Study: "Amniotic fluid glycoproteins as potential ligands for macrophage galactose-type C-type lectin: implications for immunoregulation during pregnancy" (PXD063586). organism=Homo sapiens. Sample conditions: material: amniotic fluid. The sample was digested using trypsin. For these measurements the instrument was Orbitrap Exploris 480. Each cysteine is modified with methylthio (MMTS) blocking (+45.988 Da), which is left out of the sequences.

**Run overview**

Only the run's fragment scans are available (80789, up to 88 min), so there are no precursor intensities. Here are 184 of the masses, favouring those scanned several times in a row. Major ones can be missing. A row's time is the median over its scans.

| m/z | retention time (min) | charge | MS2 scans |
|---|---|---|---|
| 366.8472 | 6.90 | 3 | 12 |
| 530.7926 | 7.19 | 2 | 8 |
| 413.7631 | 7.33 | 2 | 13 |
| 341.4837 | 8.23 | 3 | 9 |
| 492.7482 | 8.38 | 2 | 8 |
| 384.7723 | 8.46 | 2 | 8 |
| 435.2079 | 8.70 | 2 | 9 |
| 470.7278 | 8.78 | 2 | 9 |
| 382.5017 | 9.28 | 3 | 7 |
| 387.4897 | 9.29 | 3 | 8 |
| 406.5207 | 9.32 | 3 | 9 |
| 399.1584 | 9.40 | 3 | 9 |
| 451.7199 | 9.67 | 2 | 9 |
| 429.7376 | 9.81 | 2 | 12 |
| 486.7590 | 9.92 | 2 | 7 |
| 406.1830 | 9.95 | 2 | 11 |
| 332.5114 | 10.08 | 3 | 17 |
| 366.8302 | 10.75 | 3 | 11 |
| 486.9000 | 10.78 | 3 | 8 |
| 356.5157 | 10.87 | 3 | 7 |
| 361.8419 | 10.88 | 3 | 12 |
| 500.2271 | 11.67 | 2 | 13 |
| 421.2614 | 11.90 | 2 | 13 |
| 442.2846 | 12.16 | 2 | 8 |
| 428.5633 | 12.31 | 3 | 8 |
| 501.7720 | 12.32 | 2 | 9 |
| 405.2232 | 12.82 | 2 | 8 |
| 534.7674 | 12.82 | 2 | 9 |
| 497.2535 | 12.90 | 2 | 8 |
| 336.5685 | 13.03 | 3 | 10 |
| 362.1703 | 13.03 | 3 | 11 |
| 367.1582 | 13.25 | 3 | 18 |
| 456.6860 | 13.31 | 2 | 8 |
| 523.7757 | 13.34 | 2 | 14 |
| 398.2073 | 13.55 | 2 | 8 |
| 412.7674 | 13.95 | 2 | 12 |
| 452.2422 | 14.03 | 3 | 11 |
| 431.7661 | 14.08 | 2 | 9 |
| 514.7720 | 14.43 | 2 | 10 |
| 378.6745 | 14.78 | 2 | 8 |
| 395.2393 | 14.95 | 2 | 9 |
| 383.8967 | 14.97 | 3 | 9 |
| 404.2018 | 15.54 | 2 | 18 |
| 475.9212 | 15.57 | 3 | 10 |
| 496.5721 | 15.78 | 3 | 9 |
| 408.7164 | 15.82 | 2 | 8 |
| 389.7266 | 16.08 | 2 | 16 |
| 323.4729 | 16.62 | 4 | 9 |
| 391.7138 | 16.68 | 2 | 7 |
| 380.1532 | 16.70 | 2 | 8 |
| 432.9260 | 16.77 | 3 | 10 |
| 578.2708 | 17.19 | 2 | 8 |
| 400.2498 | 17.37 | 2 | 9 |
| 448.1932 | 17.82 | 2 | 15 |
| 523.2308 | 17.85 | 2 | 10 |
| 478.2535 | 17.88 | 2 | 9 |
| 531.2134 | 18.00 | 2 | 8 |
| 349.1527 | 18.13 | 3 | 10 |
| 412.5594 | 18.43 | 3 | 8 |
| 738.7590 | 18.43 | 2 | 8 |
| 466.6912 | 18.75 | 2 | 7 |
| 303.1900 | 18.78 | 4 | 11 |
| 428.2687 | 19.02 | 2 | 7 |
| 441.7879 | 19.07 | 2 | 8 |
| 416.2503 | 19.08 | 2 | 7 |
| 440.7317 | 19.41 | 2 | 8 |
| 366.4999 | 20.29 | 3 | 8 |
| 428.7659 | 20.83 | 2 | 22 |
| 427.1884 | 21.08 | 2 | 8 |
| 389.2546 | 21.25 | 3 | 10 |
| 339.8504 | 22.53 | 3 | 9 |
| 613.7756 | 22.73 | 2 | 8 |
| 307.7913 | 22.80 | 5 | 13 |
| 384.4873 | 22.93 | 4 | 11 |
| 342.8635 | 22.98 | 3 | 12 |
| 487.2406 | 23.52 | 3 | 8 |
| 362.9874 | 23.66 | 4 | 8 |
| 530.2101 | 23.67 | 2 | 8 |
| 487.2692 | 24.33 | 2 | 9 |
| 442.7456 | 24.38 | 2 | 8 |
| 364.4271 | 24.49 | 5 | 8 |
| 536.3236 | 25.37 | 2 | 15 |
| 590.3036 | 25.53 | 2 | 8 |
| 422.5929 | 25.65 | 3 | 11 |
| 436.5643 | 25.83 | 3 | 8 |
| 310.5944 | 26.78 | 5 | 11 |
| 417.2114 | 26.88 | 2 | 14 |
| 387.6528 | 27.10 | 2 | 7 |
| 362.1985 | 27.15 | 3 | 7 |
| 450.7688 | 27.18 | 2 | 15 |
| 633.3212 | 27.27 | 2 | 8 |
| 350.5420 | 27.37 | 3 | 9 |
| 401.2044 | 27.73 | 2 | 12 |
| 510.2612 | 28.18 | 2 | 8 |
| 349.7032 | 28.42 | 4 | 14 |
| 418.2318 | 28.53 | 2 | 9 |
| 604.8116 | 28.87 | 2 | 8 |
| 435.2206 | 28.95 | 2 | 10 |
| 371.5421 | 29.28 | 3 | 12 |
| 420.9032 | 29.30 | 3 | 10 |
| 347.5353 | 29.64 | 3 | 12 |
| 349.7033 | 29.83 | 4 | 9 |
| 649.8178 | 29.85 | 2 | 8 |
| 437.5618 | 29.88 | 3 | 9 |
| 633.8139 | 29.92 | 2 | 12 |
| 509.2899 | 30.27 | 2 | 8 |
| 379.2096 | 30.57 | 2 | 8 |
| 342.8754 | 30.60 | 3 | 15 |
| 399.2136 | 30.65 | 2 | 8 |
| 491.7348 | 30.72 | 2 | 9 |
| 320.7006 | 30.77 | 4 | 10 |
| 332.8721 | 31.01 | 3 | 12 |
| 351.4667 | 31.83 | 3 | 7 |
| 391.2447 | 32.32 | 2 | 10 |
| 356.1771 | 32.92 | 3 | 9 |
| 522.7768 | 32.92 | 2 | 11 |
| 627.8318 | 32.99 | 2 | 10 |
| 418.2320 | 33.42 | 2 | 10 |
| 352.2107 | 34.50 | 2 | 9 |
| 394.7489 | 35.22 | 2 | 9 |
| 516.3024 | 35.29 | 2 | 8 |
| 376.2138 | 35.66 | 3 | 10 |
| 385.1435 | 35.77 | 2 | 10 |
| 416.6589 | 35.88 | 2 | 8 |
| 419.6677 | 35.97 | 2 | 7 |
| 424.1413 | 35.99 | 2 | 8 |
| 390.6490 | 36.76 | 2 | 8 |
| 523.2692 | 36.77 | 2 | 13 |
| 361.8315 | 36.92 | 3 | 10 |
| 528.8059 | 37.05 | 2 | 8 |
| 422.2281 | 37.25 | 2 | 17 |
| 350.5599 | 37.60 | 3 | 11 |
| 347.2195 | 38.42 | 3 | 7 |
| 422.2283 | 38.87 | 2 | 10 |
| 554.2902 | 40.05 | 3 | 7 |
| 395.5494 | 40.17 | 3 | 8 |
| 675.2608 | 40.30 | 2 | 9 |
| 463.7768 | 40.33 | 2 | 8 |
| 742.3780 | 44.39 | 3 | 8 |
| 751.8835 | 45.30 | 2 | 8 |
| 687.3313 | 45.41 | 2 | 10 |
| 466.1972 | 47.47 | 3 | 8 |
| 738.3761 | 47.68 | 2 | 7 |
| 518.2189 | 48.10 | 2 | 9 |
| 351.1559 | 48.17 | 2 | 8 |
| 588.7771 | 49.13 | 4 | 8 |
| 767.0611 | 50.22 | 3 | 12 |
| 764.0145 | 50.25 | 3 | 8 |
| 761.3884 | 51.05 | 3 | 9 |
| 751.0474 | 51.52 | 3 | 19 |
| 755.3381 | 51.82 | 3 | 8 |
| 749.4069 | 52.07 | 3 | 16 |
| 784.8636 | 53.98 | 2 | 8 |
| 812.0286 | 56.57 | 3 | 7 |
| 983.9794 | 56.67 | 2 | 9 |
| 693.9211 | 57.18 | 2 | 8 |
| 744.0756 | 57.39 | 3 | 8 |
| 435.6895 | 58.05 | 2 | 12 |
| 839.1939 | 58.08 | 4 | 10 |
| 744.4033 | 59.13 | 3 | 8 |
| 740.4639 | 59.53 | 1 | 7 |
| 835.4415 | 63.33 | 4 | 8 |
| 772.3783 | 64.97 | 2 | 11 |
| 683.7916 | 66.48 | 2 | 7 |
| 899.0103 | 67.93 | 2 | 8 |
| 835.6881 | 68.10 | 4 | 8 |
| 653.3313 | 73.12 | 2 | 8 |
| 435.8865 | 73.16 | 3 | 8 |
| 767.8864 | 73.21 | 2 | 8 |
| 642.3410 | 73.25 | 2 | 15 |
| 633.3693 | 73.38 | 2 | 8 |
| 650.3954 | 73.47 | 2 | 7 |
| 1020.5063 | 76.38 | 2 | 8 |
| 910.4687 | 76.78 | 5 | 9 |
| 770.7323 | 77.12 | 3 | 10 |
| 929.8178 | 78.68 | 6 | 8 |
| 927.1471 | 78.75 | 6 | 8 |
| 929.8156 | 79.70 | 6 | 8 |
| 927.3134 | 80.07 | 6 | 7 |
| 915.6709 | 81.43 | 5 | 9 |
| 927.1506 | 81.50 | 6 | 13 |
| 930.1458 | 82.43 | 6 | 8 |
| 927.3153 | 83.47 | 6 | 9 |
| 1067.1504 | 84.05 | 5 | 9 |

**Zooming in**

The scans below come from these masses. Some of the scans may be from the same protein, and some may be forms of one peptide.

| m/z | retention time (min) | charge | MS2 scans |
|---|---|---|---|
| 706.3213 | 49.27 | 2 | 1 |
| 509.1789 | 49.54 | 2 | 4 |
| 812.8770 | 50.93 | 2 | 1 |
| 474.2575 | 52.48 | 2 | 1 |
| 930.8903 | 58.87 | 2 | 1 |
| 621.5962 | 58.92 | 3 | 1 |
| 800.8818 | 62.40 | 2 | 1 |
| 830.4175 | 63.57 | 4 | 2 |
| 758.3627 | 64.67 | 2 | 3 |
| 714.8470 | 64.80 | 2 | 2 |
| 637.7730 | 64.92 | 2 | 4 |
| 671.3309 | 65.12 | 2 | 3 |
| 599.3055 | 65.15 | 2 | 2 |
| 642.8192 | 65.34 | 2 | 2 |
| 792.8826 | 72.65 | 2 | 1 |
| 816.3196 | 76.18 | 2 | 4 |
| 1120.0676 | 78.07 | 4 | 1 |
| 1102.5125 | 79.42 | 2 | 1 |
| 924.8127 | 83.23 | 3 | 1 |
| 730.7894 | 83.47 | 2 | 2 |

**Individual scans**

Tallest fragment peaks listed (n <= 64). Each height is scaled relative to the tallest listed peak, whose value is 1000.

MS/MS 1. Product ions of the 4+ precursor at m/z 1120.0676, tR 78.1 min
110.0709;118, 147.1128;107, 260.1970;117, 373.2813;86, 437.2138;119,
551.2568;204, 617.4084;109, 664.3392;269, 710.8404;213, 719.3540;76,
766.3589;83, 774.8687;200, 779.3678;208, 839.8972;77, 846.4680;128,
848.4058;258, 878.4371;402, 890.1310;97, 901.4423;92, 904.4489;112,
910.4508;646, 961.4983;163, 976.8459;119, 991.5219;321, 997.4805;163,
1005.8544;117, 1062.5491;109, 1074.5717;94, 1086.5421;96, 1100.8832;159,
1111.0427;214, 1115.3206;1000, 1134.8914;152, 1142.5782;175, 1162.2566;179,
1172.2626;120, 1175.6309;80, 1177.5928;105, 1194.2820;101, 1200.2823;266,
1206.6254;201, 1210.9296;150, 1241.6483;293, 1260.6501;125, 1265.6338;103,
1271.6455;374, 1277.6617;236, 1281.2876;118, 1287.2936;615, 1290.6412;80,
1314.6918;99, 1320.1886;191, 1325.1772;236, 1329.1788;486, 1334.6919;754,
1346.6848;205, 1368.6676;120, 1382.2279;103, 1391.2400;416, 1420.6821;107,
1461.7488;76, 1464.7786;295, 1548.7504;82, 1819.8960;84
Top hit: LGEHNIDVLEGNEQFINAAKIITHPNFN(+0.98)GNTLDNDIMLIK as its M+1 isotope - high
Protein: Trypsin (P00761, Sus scrofa), a common contaminant
Peak identities: 147.11 y(1), 260.20 y(2), 373.28 y(3), 617.41 y(5), 846.47 y(7), 961.50 y(8), 1074.57 y(9), 1175.63 y(10), 1346.68 y(12), 1461.75 y(13), 1819.90 y(16), 910.45 y(16)(2+), 1142.58 y(20)(2+), 1206.63 y(21)(2+), 1277.66 y(23)(2+), 1334.69 y(24)(2+), 890.13 y(24)(3+), 1391.24 y(25)(2+), 1464.78 y(26)(2+), 976.85 y(26)(3+), 1062.55 y(28)(3+), 1200.28 y(32)(3+), 1271.65 y(34)(3+), 437.21 b(4), 551.26 b(5), 664.34 b(6), 779.37 b(7), 878.44 b(8), 991.52 b(9), 1177.59 b(11), 1420.68 b(13), 710.84 b(13)(2+), 1548.75 b(14), 774.87 b(14)(2+), 848.41 b(15)(2+), 997.48 b(18)(2+), 1260.65 b(23)(2+), 1329.18 b(24)(2+), 1005.85 b(27)(3+), 1134.89 b(31)(3+), 1210.93 b(33)(3+), 1287.29 b(35)(3+), 1368.67 b(37)(3+), 901.44 y(16)-H2O(2+), 1382.23 y(25)-H2O(2+), 766.36 b(14)-NH3(2+), 839.90 b(15)-NH3(2+), 1320.19 b(24)-H2O(2+), 1115.32 prec-H2O(4+), 110.07 Imm-H

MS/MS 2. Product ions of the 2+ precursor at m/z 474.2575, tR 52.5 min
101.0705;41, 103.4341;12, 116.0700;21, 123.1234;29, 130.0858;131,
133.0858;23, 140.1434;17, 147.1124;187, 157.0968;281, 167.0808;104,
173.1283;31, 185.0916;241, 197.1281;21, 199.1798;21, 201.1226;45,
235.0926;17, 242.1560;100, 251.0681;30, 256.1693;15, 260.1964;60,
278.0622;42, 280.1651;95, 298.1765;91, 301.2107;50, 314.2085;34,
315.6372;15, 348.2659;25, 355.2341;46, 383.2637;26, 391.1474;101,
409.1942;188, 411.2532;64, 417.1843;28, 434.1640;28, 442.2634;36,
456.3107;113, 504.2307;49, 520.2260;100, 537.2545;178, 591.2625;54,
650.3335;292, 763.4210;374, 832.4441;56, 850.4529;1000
Top hit: PSLLQCLK - very high
Protein: Trypsin (P00761, Sus scrofa), a common contaminant
Peak identities: 147.11 y(1), 260.20 y(2), 409.19 y(3), 537.25 y(4), 650.33 y(5), 763.42 y(6), 850.45 y(7), 185.09 b(2), 298.18 b(3), 130.09 y(1)-NH3, 520.23 y(4)-NH3, 832.44 y(7)-H2O, 167.08 b(2)-H2O, 280.17 b(3)-H2O, 157.10 a(2), 173.13 internal SL-CO, 201.12 internal SL, 278.06 internal QC, 314.21 internal SLL, 355.23 internal LLQ, 391.15 internal LQC, 442.26 internal SLLQ, 504.23 internal LLQC, 101.07 Imm-Q

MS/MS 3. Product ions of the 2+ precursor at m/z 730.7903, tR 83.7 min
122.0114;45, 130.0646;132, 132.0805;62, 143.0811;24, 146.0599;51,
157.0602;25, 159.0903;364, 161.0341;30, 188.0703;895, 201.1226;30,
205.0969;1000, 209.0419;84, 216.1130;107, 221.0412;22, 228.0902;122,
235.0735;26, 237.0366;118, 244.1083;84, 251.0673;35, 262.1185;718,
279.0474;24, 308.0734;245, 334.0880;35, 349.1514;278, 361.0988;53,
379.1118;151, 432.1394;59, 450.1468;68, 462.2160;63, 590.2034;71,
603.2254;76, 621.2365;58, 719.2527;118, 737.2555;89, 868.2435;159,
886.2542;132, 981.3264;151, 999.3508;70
Top hit: SCAAAGTECLISGW - very high
Protein: Trypsin (P00761, Sus scrofa), a common contaminant
Peak identities: 205.10 y(1), 262.12 y(2), 349.15 y(3), 237.04 b(2), 308.07 b(3), 379.11 b(4), 450.15 b(5), 737.26 b(8), 886.25 b(9), 999.35 b(10), 244.11 y(2)-H2O, 361.10 b(4)-H2O, 432.14 b(5)-H2O, 590.20 b(7)-H2O, 719.25 b(8)-H2O, 868.24 b(9)-H2O, 981.33 b(10)-H2O, 209.04 a(2), 143.08 internal AA, 201.12 internal IS, 221.04 internal CA, 279.05 internal EC, 159.09 Imm-W

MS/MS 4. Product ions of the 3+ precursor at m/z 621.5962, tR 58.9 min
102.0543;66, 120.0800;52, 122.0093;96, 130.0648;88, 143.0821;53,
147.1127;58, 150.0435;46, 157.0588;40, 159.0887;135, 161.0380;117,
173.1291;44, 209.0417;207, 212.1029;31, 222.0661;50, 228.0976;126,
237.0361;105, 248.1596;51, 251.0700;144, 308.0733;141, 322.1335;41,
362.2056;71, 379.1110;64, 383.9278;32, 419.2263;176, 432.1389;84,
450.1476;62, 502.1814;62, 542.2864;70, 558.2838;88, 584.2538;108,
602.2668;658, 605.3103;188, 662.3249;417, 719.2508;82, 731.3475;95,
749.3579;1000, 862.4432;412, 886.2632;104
Top hit: SCAAAGTECLISGWGNTK as its M+2 isotope - very high
Protein: Trypsin (P00761, Sus scrofa), a common contaminant
Peak identities: 147.11 y(1), 248.16 y(2), 362.21 y(3), 419.23 y(4), 605.31 y(5), 662.32 y(6), 749.36 y(7), 862.44 y(8), 237.04 b(2), 308.07 b(3), 379.11 b(4), 450.15 b(5), 886.26 b(9), 731.35 y(7)-H2O, 432.14 b(5)-H2O, 719.25 b(8)-H2O, 209.04 a(2), 143.08 internal AA, 102.05 Imm-E

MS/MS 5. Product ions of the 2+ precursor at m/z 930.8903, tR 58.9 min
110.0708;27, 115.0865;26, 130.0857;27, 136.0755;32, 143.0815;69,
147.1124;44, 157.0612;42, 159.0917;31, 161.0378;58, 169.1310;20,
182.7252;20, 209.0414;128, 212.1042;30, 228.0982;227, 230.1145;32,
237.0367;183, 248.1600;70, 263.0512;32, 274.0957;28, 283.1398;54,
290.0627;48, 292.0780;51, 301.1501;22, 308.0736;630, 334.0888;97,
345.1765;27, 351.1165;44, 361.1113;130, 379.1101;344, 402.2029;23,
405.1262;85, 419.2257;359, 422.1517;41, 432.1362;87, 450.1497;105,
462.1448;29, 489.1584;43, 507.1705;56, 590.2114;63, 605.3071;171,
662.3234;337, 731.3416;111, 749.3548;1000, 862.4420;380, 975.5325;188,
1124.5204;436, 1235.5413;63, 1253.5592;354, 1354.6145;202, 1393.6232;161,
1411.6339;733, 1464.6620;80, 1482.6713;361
Relative to scan 3, the neutral mass is about 400.20 Da heavier. Shared peaks include that scan's b(2), b(3), b(4) and b(5). Moved by the same mass: scan 3's y(1) to 605.31 (y(5) here), y(2) to 662.32 (y(6) here), y(3) to 749.35 (y(7) here).
Top hit: SCAAAGTECLISGWGNTK - very high
Protein: Trypsin (P00761, Sus scrofa), a common contaminant
Peak identities: 147.11 y(1), 248.16 y(2), 419.23 y(4), 605.31 y(5), 662.32 y(6), 749.35 y(7), 862.44 y(8), 975.53 y(9), 1124.52 y(10), 1253.56 y(11), 1354.61 y(12), 1411.63 y(13), 1482.67 y(14), 237.04 b(2), 308.07 b(3), 379.11 b(4), 450.15 b(5), 507.17 b(6), 130.09 y(1)-NH3, 345.18 y(3)-NH3, 402.20 y(4)-NH3, 731.34 y(7)-H2O, 1235.54 y(11)-H2O, 1393.62 y(13)-H2O, 1464.66 y(14)-H2O, 290.06 b(3)-H2O, 432.14 b(5)-H2O, 489.16 b(6)-H2O, 590.21 b(7)-H2O, 209.04 a(2), 351.12 a(4), 422.15 a(5), 115.09 internal AA-CO, 143.08 internal AA, 212.10 internal AGT-H2O, 230.11 internal AGT, 292.08 internal CAA, 301.15 internal AAGT, 159.09 Imm-W

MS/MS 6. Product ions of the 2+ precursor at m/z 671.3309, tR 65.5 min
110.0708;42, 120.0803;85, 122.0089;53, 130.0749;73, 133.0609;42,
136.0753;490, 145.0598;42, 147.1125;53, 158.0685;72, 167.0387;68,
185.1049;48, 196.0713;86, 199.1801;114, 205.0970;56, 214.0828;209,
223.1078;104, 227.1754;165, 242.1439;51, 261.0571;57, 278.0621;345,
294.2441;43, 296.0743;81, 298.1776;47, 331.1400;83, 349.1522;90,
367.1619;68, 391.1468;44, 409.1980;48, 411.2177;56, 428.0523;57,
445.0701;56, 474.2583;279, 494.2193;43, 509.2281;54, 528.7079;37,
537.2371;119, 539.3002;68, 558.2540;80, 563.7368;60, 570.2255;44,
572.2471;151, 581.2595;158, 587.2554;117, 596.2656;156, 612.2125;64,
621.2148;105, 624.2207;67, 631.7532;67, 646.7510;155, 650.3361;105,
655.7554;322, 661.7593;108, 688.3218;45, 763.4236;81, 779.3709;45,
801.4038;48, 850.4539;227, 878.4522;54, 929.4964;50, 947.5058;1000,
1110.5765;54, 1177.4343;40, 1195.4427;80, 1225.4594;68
Against scan 2, this peptide measures about 394.15 Da heavier. Recurring here: scan 2's y(1), y(3), y(5), y(6) and y(7).
Top hit: GSSYPSLLQCLK - very high
Protein: Trypsin (P00761, Sus scrofa), a common contaminant
Peak identities: 147.11 y(1), 409.20 y(3), 650.34 y(5), 763.42 y(6), 850.45 y(7), 947.51 y(8), 474.26 y(8)(2+), 1110.58 y(9), 145.06 b(2), 929.50 y(8)-H2O, 214.08 b(3)-H2O, 298.18 internal PSL, 391.15 internal LQC, 688.32 internal PSLLQC, 136.08 Imm-Y

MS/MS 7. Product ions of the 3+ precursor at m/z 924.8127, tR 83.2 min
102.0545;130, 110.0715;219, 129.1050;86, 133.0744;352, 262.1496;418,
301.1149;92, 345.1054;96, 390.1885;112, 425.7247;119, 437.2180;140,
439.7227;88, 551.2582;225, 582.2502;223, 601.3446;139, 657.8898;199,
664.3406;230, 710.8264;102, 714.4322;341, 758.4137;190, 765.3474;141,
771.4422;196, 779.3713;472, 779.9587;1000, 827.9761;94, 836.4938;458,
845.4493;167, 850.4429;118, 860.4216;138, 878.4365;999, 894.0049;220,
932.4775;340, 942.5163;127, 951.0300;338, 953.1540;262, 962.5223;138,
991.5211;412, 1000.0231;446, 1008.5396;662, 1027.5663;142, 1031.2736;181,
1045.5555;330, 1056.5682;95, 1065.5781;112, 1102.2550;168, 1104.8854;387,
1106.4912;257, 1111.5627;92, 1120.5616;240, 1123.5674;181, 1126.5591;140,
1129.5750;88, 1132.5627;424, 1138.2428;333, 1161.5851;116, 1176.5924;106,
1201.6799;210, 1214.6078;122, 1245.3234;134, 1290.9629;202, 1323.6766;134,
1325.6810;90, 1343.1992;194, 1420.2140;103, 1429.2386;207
Top hit: LGEHNIDVLEGNEQFINAAKIITHP - high
Protein: Trypsin (P00761, Sus scrofa), a common contaminant
Peak identities: 437.22 b(4), 551.26 b(5), 664.34 b(6), 779.37 b(7), 390.19 b(7)(2+), 878.44 b(8), 439.72 b(8)(2+), 991.52 b(9), 1120.56 b(10), 860.42 b(8)-H2O, 850.44 a(8), 301.11 internal EGN, 102.05 Imm-E, 110.07 Imm-H

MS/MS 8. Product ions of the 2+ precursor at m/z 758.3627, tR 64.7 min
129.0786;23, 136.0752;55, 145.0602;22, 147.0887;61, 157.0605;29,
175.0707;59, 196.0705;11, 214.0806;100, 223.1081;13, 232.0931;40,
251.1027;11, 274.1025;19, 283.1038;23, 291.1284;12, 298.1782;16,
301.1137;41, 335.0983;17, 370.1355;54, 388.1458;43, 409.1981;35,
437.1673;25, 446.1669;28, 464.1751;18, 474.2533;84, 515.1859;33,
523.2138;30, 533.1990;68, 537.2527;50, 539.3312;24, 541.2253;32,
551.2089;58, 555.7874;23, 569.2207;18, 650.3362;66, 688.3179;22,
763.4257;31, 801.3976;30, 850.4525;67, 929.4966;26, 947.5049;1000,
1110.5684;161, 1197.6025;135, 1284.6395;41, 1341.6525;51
Compared with scan 6, this peptide measures about 174.06 Da heavier. Recurring here: scan 6's y(3), y(5), y(6), y(7), y(8), y(8)(2+) and y(9).
Top hit: SSGSSYPSLLQCLK - very high
Protein: Trypsin (P00761, Sus scrofa), a common contaminant
Peak identities: 409.20 y(3), 537.25 y(4), 650.34 y(5), 763.43 y(6), 850.45 y(7), 947.50 y(8), 474.25 y(8)(2+), 1110.57 y(9), 555.79 y(9)(2+), 1197.60 y(10), 1284.64 y(11), 1341.65 y(12), 175.07 b(2), 232.09 b(3), 569.22 b(6), 929.50 y(8)-H2O, 157.06 b(2)-H2O, 214.08 b(3)-H2O, 301.11 b(4)-H2O, 388.15 b(5)-H2O, 551.21 b(6)-H2O, 541.23 a(6), 145.06 internal SG, 223.11 internal SY-CO, 251.10 internal SY, 298.18 internal PSL, 688.32 internal PSLLQC, 136.08 Imm-Y

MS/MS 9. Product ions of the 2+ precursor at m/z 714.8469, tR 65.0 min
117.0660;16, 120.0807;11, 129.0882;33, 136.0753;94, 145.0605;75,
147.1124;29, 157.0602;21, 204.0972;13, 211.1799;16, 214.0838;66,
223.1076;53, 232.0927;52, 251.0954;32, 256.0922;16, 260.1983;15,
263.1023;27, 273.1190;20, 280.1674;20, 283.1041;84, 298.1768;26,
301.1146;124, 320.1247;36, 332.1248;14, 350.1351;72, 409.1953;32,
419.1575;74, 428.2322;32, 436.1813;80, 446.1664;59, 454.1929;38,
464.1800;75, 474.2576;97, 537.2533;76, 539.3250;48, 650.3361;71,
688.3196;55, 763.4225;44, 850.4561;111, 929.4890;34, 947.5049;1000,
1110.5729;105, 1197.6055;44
Relative to scan 8, this peptide measures about 87.03 Da lighter. Shared peaks include that scan's y(4), y(5), y(6), y(7), y(8), y(8)(2+), y(9) and y(10). Shifted by that mass: scan 8's b(3) to 145.06 (b(2) here).
Top hit: SGSSYPSLLQCLK - very high
Protein: Trypsin (P00761, Sus scrofa), a common contaminant
Peak identities: 147.11 y(1), 260.20 y(2), 409.20 y(3), 537.25 y(4), 650.34 y(5), 763.42 y(6), 850.46 y(7), 947.50 y(8), 474.26 y(8)(2+), 1110.57 y(9), 1197.61 y(10), 145.06 b(2), 232.09 b(3), 929.49 y(8)-H2O, 214.08 b(3)-H2O, 301.11 b(4)-H2O, 464.18 b(5)-H2O, 117.07 a(2), 204.10 a(3), 280.17 internal PSL-H2O, 298.18 internal PSL, 688.32 internal PSLLQC, 136.08 Imm-Y

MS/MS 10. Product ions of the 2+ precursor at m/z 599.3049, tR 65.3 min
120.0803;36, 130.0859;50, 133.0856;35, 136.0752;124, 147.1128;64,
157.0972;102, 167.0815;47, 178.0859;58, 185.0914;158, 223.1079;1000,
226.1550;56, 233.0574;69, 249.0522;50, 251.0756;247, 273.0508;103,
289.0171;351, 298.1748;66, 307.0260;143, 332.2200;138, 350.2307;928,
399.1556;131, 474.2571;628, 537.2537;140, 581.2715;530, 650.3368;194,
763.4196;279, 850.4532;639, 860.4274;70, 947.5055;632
Relative to scan 6, the neutral mass is about 144.05 Da lighter. Recurring here: scan 6's y(1), y(5), y(6), y(7), y(8) and y(8)(2+).
Top hit: SYPSLLQCLK - very high
Protein: Trypsin (P00761, Sus scrofa), a common contaminant
Peak identities: 147.11 y(1), 537.25 y(4), 650.34 y(5), 763.42 y(6), 850.45 y(7), 947.51 y(8), 474.26 y(8)(2+), 130.09 y(1)-NH3, 223.11 a(2), 157.10 internal PS-CO, 167.08 internal PS-H2O, 185.09 internal PS, 298.17 internal PSL, 136.08 Imm-Y

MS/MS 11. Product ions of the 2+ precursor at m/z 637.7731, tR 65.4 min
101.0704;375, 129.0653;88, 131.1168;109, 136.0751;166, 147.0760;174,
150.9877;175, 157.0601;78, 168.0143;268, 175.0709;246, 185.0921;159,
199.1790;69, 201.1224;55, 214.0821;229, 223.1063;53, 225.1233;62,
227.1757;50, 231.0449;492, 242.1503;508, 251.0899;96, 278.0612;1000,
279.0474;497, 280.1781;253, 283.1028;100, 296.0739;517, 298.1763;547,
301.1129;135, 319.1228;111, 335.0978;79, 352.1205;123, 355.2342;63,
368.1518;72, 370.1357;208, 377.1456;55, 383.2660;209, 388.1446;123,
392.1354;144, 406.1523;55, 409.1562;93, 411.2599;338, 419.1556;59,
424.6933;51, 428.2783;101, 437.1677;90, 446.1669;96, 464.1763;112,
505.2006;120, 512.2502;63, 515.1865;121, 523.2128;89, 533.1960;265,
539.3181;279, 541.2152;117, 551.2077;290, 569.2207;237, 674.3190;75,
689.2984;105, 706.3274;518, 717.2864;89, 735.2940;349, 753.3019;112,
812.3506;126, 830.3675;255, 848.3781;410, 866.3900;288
Relative to scan 8, this peptide measures about 241.18 Da lighter. Recurring here: scan 8's b(2) and b(6). Shifted by that mass: scan 8's y(3) to 168.01 (y(1) here), y(4) to 296.07 (y(2) here), y(5) to 409.16 (y(3) here), y(8) to 706.33 (y(6) here).
Top hit: SSGSSYPSLLQC - very high
Protein: Trypsin (P00761, Sus scrofa), a common contaminant
Peak identities: 168.01 y(1), 296.07 y(2), 409.16 y(3), 706.33 y(6), 175.07 b(2), 319.12 b(4), 406.15 b(5), 569.22 b(6), 753.30 b(8), 866.39 b(9), 278.06 y(2)-H2O, 279.05 y(2)-NH3, 392.14 y(3)-NH3, 689.30 y(6)-NH3, 157.06 b(2)-H2O, 214.08 b(3)-H2O, 301.11 b(4)-H2O, 388.14 b(5)-H2O, 551.21 b(6)-H2O, 735.29 b(8)-H2O, 848.38 b(9)-H2O, 147.08 a(2), 185.09 internal PS, 199.18 internal LL-CO, 201.12 internal SL, 227.18 internal LL, 242.15 internal LQ, 298.18 internal PSL, 355.23 internal LLQ, 411.26 internal PSLL, 539.32 internal PSLLQ, 101.07 Imm-Q, 136.08 Imm-Y

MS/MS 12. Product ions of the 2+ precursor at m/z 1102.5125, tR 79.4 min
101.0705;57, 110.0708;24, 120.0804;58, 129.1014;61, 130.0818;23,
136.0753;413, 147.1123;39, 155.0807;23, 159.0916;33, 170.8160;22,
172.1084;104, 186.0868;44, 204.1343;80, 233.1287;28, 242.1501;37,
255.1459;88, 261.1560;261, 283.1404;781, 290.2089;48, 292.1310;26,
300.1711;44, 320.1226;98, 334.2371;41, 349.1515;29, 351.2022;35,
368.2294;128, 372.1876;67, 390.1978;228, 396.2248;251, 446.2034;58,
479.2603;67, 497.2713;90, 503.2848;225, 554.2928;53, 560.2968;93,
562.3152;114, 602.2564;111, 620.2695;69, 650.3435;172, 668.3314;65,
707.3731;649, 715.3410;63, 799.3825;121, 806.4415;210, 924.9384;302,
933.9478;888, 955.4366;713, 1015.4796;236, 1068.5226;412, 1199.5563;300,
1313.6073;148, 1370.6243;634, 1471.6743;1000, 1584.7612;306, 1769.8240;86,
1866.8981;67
Top hit: SSYPGQITGNMICVGFLEGGK - very high
Protein: Trypsin (P00761, Sus scrofa), a common contaminant
Peak identities: 147.11 y(1), 204.13 y(2), 261.16 y(3), 390.20 y(4), 503.28 y(5), 650.34 y(6), 707.37 y(7), 806.44 y(8), 955.44 y(9), 1068.52 y(10), 1199.56 y(11), 1313.61 y(12), 1370.62 y(13), 1471.67 y(14), 1584.76 y(15), 1769.82 y(17), 1866.90 y(18), 933.95 y(18)(2+), 1015.48 y(19)(2+), 620.27 b(6), 129.10 y(1)-H2O, 372.19 y(4)-H2O, 924.94 y(18)-H2O(2+), 320.12 b(3)-H2O, 602.26 b(6)-H2O, 715.34 b(7)-H2O, 155.08 internal PG, 186.09 internal GQ, 242.15 internal QI, 283.14 internal PGQ, 396.22 internal PGQI, 446.20 internal YPGQ, 497.27 internal PGQIT, 554.29 internal PGQITG, 101.07 Imm-Q, 120.08 Imm-F, 136.08 Imm-Y

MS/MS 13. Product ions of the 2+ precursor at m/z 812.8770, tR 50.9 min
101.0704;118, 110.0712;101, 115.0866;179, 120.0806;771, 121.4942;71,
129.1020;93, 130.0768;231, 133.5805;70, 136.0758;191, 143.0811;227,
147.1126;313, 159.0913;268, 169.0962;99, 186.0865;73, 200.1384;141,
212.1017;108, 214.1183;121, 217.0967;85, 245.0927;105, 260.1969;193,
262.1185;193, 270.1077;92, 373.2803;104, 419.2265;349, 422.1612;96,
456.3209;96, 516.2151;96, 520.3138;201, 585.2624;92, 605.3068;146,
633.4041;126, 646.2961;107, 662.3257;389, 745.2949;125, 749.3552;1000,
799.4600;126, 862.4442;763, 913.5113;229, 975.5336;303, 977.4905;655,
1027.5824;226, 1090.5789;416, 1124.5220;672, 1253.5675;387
Against scan 5, the neutral mass is about 236.03 Da lighter. Recurring here: scan 5's y(4), y(5), y(6), y(7), y(8), y(9), y(10) and y(11). Shifted by that mass: that scan's b(4) to 143.08 (b(2) here), b(5) to 214.12 (b(3) here).
Top hit: AAAGTECLISGWGNTK - very high
Protein: Trypsin (P00761, Sus scrofa), a common contaminant
Peak identities: 147.11 y(1), 419.23 y(4), 605.31 y(5), 662.33 y(6), 749.36 y(7), 862.44 y(8), 975.53 y(9), 1124.52 y(10), 1253.57 y(11), 143.08 b(2), 214.12 b(3), 129.10 y(1)-H2O, 745.29 b(8)-H2O, 115.09 a(2), 159.09 Imm-W

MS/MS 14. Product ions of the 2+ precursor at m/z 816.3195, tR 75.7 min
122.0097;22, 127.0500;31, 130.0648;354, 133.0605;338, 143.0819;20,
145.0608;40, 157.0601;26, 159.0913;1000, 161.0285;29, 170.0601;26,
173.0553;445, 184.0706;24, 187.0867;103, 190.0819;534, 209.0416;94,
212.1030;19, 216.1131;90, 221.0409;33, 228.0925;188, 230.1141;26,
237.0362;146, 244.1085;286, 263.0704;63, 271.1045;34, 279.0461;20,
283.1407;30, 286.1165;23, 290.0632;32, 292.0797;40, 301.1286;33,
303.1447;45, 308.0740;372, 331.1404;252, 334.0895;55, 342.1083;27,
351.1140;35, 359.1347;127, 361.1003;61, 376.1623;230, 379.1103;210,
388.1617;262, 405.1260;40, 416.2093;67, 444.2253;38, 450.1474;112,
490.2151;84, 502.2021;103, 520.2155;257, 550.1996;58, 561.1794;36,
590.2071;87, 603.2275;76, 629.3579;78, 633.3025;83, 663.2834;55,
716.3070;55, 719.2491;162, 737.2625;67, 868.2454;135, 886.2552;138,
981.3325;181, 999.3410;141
Against scan 3, this peptide measures about 171.06 Da heavier. The peaks in common include scan 3's b(2), b(3), b(4), b(5), b(8), b(9) and b(10). Shifted by that mass: that scan's y(1) to 376.16 (y(3) here), y(3) to 520.22 (y(5) here).
Top hit: SCAAAGTECLISGWGN - very high
Protein: Trypsin (P00761, Sus scrofa), a common contaminant
Peak identities: 133.06 y(1), 190.08 y(2), 376.16 y(3), 520.22 y(5), 633.30 y(6), 237.04 b(2), 308.07 b(3), 379.11 b(4), 450.15 b(5), 737.26 b(8), 886.26 b(9), 999.34 b(10), 173.06 y(2)-NH3, 359.13 y(3)-NH3, 502.20 y(5)-H2O, 290.06 b(3)-H2O, 361.10 b(4)-H2O, 590.21 b(7)-H2O, 719.25 b(8)-H2O, 868.25 b(9)-H2O, 981.33 b(10)-H2O, 209.04 a(2), 351.11 a(4), 127.05 internal SG-H2O, 143.08 internal AA, 145.06 internal SG, 212.10 internal AGT-H2O, 216.11 internal GW-CO, 221.04 internal CA, 230.11 internal AGT, 244.11 internal GW, 279.05 internal EC, 292.08 internal CAA, 301.13 internal GWG, 331.14 internal SGW, 388.16 internal SGWG, 444.23 internal ISGW, 159.09 Imm-W

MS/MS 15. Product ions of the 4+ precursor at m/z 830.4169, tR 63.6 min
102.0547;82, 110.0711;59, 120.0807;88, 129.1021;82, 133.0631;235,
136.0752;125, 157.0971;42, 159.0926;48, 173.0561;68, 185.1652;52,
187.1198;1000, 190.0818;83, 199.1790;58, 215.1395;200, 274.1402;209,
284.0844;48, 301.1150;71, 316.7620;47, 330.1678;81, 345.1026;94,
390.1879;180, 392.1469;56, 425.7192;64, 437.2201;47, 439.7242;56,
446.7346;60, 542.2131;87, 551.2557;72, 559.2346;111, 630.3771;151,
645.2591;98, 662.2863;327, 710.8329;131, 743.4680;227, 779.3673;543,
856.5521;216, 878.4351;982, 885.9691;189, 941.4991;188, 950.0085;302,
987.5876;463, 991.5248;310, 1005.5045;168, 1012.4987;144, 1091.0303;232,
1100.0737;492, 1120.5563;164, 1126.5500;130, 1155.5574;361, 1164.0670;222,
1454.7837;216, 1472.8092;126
Against scan 7, this peptide measures about 546.22 Da heavier. The peaks in common include that scan's b(4), b(5), b(7), b(7)(2+), b(8), b(8)(2+), b(9) and b(10).
Top hit: LGEHNIDVLEGNEQFINAAKIITHPNFNGN - high
Protein: Trypsin (P00761, Sus scrofa), a common contaminant
Peak identities: 133.06 y(1), 190.08 y(2), 662.29 y(6), 1126.55 y(10), 885.97 y(16)(2+), 950.01 y(17)(2+), 437.22 b(4), 551.26 b(5), 779.37 b(7), 390.19 b(7)(2+), 878.44 b(8), 439.72 b(8)(2+), 991.52 b(9), 1120.56 b(10), 710.83 b(13)(2+), 173.06 y(2)-NH3, 645.26 y(6)-NH3, 941.50 y(17)-NH3(2+), 1005.50 y(18)-H2O(2+), 1091.03 y(20)-H2O(2+), 1155.56 y(21)-H2O(2+), 215.14 internal IT, 301.12 internal EGN, 102.05 Imm-E, 110.07 Imm-H, 120.08 Imm-F

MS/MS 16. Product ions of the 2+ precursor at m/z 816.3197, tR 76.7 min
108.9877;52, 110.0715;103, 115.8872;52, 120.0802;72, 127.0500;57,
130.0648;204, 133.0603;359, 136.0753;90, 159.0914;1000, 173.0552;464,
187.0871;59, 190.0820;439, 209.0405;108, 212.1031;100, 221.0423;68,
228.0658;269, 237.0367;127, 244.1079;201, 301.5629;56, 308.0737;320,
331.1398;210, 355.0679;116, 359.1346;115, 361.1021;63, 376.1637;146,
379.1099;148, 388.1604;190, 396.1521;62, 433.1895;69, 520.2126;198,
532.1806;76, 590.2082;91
Same precursor as scan 14. Shared peaks include scan 14's b(2), b(3), b(4), y(1), y(2), y(3) and y(5).
Top hit: SCAAAGTECLISGWGN - very high
Protein: Trypsin (P00761, Sus scrofa), a common contaminant
Peak identities: 133.06 y(1), 190.08 y(2), 376.16 y(3), 433.19 y(4), 520.21 y(5), 237.04 b(2), 308.07 b(3), 379.11 b(4), 173.06 y(2)-NH3, 359.13 y(3)-NH3, 361.10 b(4)-H2O, 590.21 b(7)-H2O, 209.04 a(2), 221.04 internal CA, 244.11 internal GW, 331.14 internal SGW, 388.16 internal SGWG, 159.09 Imm-W

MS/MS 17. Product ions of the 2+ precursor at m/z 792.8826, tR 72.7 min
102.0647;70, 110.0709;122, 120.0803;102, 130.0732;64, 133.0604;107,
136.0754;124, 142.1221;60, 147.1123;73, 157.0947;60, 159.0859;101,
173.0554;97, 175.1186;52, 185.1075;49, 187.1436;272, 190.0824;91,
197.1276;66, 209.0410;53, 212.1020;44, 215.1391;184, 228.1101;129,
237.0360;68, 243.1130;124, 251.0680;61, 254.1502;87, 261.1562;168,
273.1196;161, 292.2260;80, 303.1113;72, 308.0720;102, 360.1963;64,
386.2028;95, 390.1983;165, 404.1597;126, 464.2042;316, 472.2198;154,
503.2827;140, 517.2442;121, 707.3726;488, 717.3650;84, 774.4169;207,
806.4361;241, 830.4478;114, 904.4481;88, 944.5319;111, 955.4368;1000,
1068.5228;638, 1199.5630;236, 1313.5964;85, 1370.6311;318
Compared with scan 12, this peptide measures about 619.26 Da lighter. Recurring here: scan 12's y(5), y(7), y(8), y(9), y(10), y(11), y(12) and y(13).
Top hit: ITGNMICVGFLEGGK - very high
Protein: Trypsin (P00761, Sus scrofa), a common contaminant
Peak identities: 147.11 y(1), 261.16 y(3), 390.20 y(4), 503.28 y(5), 707.37 y(7), 806.44 y(8), 955.44 y(9), 1068.52 y(10), 1199.56 y(11), 1313.60 y(12), 1370.63 y(13), 215.14 b(2), 386.20 b(4), 517.24 b(5), 197.13 b(2)-H2O, 254.15 b(3)-H2O, 187.14 a(2), 273.12 internal TGN, 303.11 internal GNM, 404.16 internal TGNM, 120.08 Imm-F

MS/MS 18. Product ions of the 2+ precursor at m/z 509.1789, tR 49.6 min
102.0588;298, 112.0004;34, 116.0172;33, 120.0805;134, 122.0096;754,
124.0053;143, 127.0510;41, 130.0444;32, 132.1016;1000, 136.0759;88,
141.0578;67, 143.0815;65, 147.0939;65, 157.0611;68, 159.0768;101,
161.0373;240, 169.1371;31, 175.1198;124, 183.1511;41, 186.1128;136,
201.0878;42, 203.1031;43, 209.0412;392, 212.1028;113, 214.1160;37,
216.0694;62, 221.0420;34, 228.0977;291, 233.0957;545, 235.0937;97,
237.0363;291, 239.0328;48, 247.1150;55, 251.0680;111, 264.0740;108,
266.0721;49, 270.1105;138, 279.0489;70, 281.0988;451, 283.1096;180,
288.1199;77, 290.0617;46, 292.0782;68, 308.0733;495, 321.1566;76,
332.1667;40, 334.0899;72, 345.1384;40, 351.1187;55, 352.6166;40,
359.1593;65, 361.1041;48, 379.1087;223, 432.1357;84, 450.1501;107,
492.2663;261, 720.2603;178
Relative to scan 3, the neutral mass is about 443.22 Da lighter. Shared peaks include that scan's b(2), b(3), b(4) and b(5).
Top hit: SCAAAGTECL - very high
Protein: Trypsin (P00761, Sus scrofa), a common contaminant
Peak identities: 132.10 y(1), 281.10 y(2), 237.04 b(2), 308.07 b(3), 379.11 b(4), 450.15 b(5), 290.06 b(3)-H2O, 361.10 b(4)-H2O, 432.14 b(5)-H2O, 209.04 a(2), 270.11 internal GTE-H2O, 288.12 internal GTE, 292.08 internal CAA

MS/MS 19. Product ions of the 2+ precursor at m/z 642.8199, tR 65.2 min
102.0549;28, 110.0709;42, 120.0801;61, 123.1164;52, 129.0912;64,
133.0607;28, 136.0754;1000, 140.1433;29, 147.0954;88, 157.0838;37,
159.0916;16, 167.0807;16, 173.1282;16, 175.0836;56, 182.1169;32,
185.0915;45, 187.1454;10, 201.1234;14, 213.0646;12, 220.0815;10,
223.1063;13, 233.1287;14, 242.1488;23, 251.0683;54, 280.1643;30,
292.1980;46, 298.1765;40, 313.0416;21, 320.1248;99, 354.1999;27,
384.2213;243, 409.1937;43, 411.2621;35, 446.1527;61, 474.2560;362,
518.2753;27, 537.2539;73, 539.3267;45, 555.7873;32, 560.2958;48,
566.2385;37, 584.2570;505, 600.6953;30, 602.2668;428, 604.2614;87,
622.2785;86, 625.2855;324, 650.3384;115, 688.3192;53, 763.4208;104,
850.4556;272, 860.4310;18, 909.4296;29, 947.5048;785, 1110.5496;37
Compared with scan 6, the neutral mass is about 57.02 Da lighter. Recurring here: scan 6's y(3), y(5), y(6), y(7), y(8) and y(8)(2+).
Top hit: SSYPSLLQCLK - very high
Protein: Trypsin (P00761, Sus scrofa), a common contaminant
Peak identities: 409.19 y(3), 537.25 y(4), 650.34 y(5), 763.42 y(6), 850.46 y(7), 947.50 y(8), 474.26 y(8)(2+), 555.79 y(9)(2+), 320.12 b(3)-H2O, 167.08 internal PS-H2O, 173.13 internal SL-CO, 185.09 internal PS, 201.12 internal SL, 242.15 internal LQ, 280.16 internal PSL-H2O, 298.18 internal PSL, 411.26 internal PSLL, 688.32 internal PSLLQC, 136.08 Imm-Y

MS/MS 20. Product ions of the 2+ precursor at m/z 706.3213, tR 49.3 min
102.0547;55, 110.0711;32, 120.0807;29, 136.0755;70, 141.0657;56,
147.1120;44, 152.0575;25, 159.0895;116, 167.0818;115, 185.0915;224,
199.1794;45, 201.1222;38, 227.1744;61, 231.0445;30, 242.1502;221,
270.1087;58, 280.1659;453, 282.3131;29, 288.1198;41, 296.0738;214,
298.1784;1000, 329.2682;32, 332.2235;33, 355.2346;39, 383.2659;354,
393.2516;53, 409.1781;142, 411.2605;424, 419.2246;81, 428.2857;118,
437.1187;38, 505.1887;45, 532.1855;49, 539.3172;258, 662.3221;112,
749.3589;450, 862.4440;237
Compared with scan 13, this peptide measures about 213.11 Da lighter. The peaks in common include scan 13's y(1), y(4), y(6), y(7) and y(8).
Top hit: GTECLISGWGNTK - very high
Protein: Trypsin (P00761, Sus scrofa), a common contaminant
Peak identities: 147.11 y(1), 419.22 y(4), 662.32 y(6), 749.36 y(7), 862.44 y(8), 288.12 b(3), 437.12 b(4), 141.07 b(2)-H2O, 270.11 b(3)-H2O, 532.19 b(5)-H2O, 102.05 Imm-E, 159.09 Imm-W

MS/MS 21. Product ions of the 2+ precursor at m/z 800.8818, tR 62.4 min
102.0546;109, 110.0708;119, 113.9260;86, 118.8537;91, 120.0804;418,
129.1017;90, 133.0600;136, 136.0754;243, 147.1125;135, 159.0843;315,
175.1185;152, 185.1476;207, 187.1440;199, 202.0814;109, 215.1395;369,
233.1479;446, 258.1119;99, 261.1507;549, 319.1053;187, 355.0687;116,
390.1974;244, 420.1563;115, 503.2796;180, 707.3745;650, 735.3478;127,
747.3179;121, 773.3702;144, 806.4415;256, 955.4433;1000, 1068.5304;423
Compared with scan 17, this peptide measures about 16.00 Da heavier. Recurring here: that scan's y(1), y(3), y(4), y(5), y(7), y(8), y(9) and y(10).
Top hit: ITGNM(+15.99)ICVGFLEGGK - very high
Protein: Trypsin (P00761, Sus scrofa), a common contaminant
Peak identities: 147.11 y(1), 261.15 y(3), 390.20 y(4), 503.28 y(5), 707.37 y(7), 806.44 y(8), 955.44 y(9), 1068.53 y(10), 215.14 b(2), 129.10 y(1)-H2O, 187.14 a(2), 319.11 internal GNM(+15.99), 420.16 internal TGNM(+15.99), 102.05 Imm-E, 120.08 Imm-F

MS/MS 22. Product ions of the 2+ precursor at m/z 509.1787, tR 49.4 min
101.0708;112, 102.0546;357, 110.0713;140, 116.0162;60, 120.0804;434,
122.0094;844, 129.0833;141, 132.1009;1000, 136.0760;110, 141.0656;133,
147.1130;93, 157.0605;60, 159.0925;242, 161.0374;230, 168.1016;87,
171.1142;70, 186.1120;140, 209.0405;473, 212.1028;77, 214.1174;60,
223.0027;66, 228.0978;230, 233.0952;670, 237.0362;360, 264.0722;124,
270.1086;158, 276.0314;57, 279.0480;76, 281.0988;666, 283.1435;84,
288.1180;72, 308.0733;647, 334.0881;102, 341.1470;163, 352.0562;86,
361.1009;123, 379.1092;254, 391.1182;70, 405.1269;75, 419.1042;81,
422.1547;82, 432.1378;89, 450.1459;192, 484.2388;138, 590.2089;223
Same precursor as scan 18 and at about the same time. The peaks in common include scan 18's b(2), b(3), b(4), b(5), y(1) and y(2).
Top hit: SCAAAGTECL - very high
Protein: Trypsin (P00761, Sus scrofa), a common contaminant
Peak identities: 132.10 y(1), 281.10 y(2), 237.04 b(2), 308.07 b(3), 379.11 b(4), 450.15 b(5), 361.10 b(4)-H2O, 432.14 b(5)-H2O, 590.21 b(7)-H2O, 209.04 a(2), 422.15 a(5), 214.12 internal AAA, 270.11 internal GTE-H2O, 279.05 internal EC, 288.12 internal GTE, 102.05 Imm-E

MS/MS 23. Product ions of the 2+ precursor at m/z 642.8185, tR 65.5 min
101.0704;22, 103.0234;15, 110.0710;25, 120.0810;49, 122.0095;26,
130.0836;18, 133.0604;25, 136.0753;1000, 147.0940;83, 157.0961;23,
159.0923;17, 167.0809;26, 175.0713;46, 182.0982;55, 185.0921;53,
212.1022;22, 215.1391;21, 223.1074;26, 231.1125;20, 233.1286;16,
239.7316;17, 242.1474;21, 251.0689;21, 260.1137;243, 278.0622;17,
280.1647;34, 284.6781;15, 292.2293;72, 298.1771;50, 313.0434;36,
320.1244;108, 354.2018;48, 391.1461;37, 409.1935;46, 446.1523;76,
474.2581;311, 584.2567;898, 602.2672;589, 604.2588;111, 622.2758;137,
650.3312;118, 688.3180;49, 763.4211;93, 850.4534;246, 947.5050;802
Same precursor as scan 19 and at about the same time. Recurring here: scan 19's y(3), y(5), y(6), y(7), y(8) and y(8)(2+).
Top hit: SSYPSLLQCLK - very high
Protein: Trypsin (P00761, Sus scrofa), a common contaminant
Peak identities: 409.19 y(3), 650.33 y(5), 763.42 y(6), 850.45 y(7), 947.51 y(8), 474.26 y(8)(2+), 175.07 b(2), 320.12 b(3)-H2O, 157.10 internal PS-CO, 167.08 internal PS-H2O, 185.09 internal PS, 278.06 internal QC, 280.16 internal PSL-H2O, 298.18 internal PSL, 391.15 internal LQC, 688.32 internal PSLLQC, 101.07 Imm-Q, 136.08 Imm-Y

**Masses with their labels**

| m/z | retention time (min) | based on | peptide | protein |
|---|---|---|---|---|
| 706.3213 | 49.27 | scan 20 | GTECLISGWGNTK | Trypsin (P00761) of Sus scrofa, a contaminant |
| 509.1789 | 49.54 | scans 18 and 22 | SCAAAGTECL | Trypsin (P00761) of Sus scrofa, a contaminant |
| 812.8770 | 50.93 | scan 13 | AAAGTECLISGWGNTK | Trypsin (P00761) of Sus scrofa, a contaminant |
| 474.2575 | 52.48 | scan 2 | PSLLQCLK | Trypsin (P00761) of Sus scrofa, a contaminant |
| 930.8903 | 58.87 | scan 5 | SCAAAGTECLISGWGNTK | Trypsin (P00761) of Sus scrofa, a contaminant |
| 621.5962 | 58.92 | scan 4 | SCAAAGTECLISGWGNTK as its M+2 isotope | Trypsin (P00761) of Sus scrofa, a contaminant |
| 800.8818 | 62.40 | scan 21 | ITGNM(+15.99)ICVGFLEGGK | Trypsin (P00761) of Sus scrofa, a contaminant |
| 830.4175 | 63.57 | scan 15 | LGEHNIDVLEGNEQFINAAKIITHPNFNGN | Trypsin (P00761) of Sus scrofa, a contaminant |
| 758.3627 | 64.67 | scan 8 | SSGSSYPSLLQCLK | Trypsin (P00761) of Sus scrofa, a contaminant |
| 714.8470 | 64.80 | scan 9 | SGSSYPSLLQCLK | Trypsin (P00761) of Sus scrofa, a contaminant |
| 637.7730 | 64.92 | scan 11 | SSGSSYPSLLQC | Trypsin (P00761) of Sus scrofa, a contaminant |
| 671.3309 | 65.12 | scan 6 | GSSYPSLLQCLK | Trypsin (P00761) of Sus scrofa, a contaminant |
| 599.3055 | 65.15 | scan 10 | SYPSLLQCLK | Trypsin (P00761) of Sus scrofa, a contaminant |
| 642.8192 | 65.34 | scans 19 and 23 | SSYPSLLQCLK | Trypsin (P00761) of Sus scrofa, a contaminant |
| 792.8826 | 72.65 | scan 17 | ITGNMICVGFLEGGK | Trypsin (P00761) of Sus scrofa, a contaminant |
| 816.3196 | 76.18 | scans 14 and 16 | SCAAAGTECLISGWGN | Trypsin (P00761) of Sus scrofa, a contaminant |
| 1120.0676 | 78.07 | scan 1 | LGEHNIDVLEGNEQFINAAKIITHPNFN(+0.98)GNTLDNDIMLIK as its M+1 isotope | Trypsin (P00761) of Sus scrofa, a contaminant |
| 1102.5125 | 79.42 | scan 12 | SSYPGQITGNMICVGFLEGGK | Trypsin (P00761) of Sus scrofa, a contaminant |
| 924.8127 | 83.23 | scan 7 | LGEHNIDVLEGNEQFINAAKIITHP | Trypsin (P00761) of Sus scrofa, a contaminant |
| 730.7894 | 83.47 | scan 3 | SCAAAGTECLISGW | Trypsin (P00761) of Sus scrofa, a contaminant |

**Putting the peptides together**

- Scans 1, 2, 3, 4, 5, 6, 7, 8, 9, 10, 11, 12, 13, 14, 15, 16, 17, 18, 19, 20, 21, 22 and 23: 18 peptides of Trypsin (P00761, Sus scrofa), a common contaminant. These scans cover residues 58-97, 116-147 and 158-178 of its 231 residues.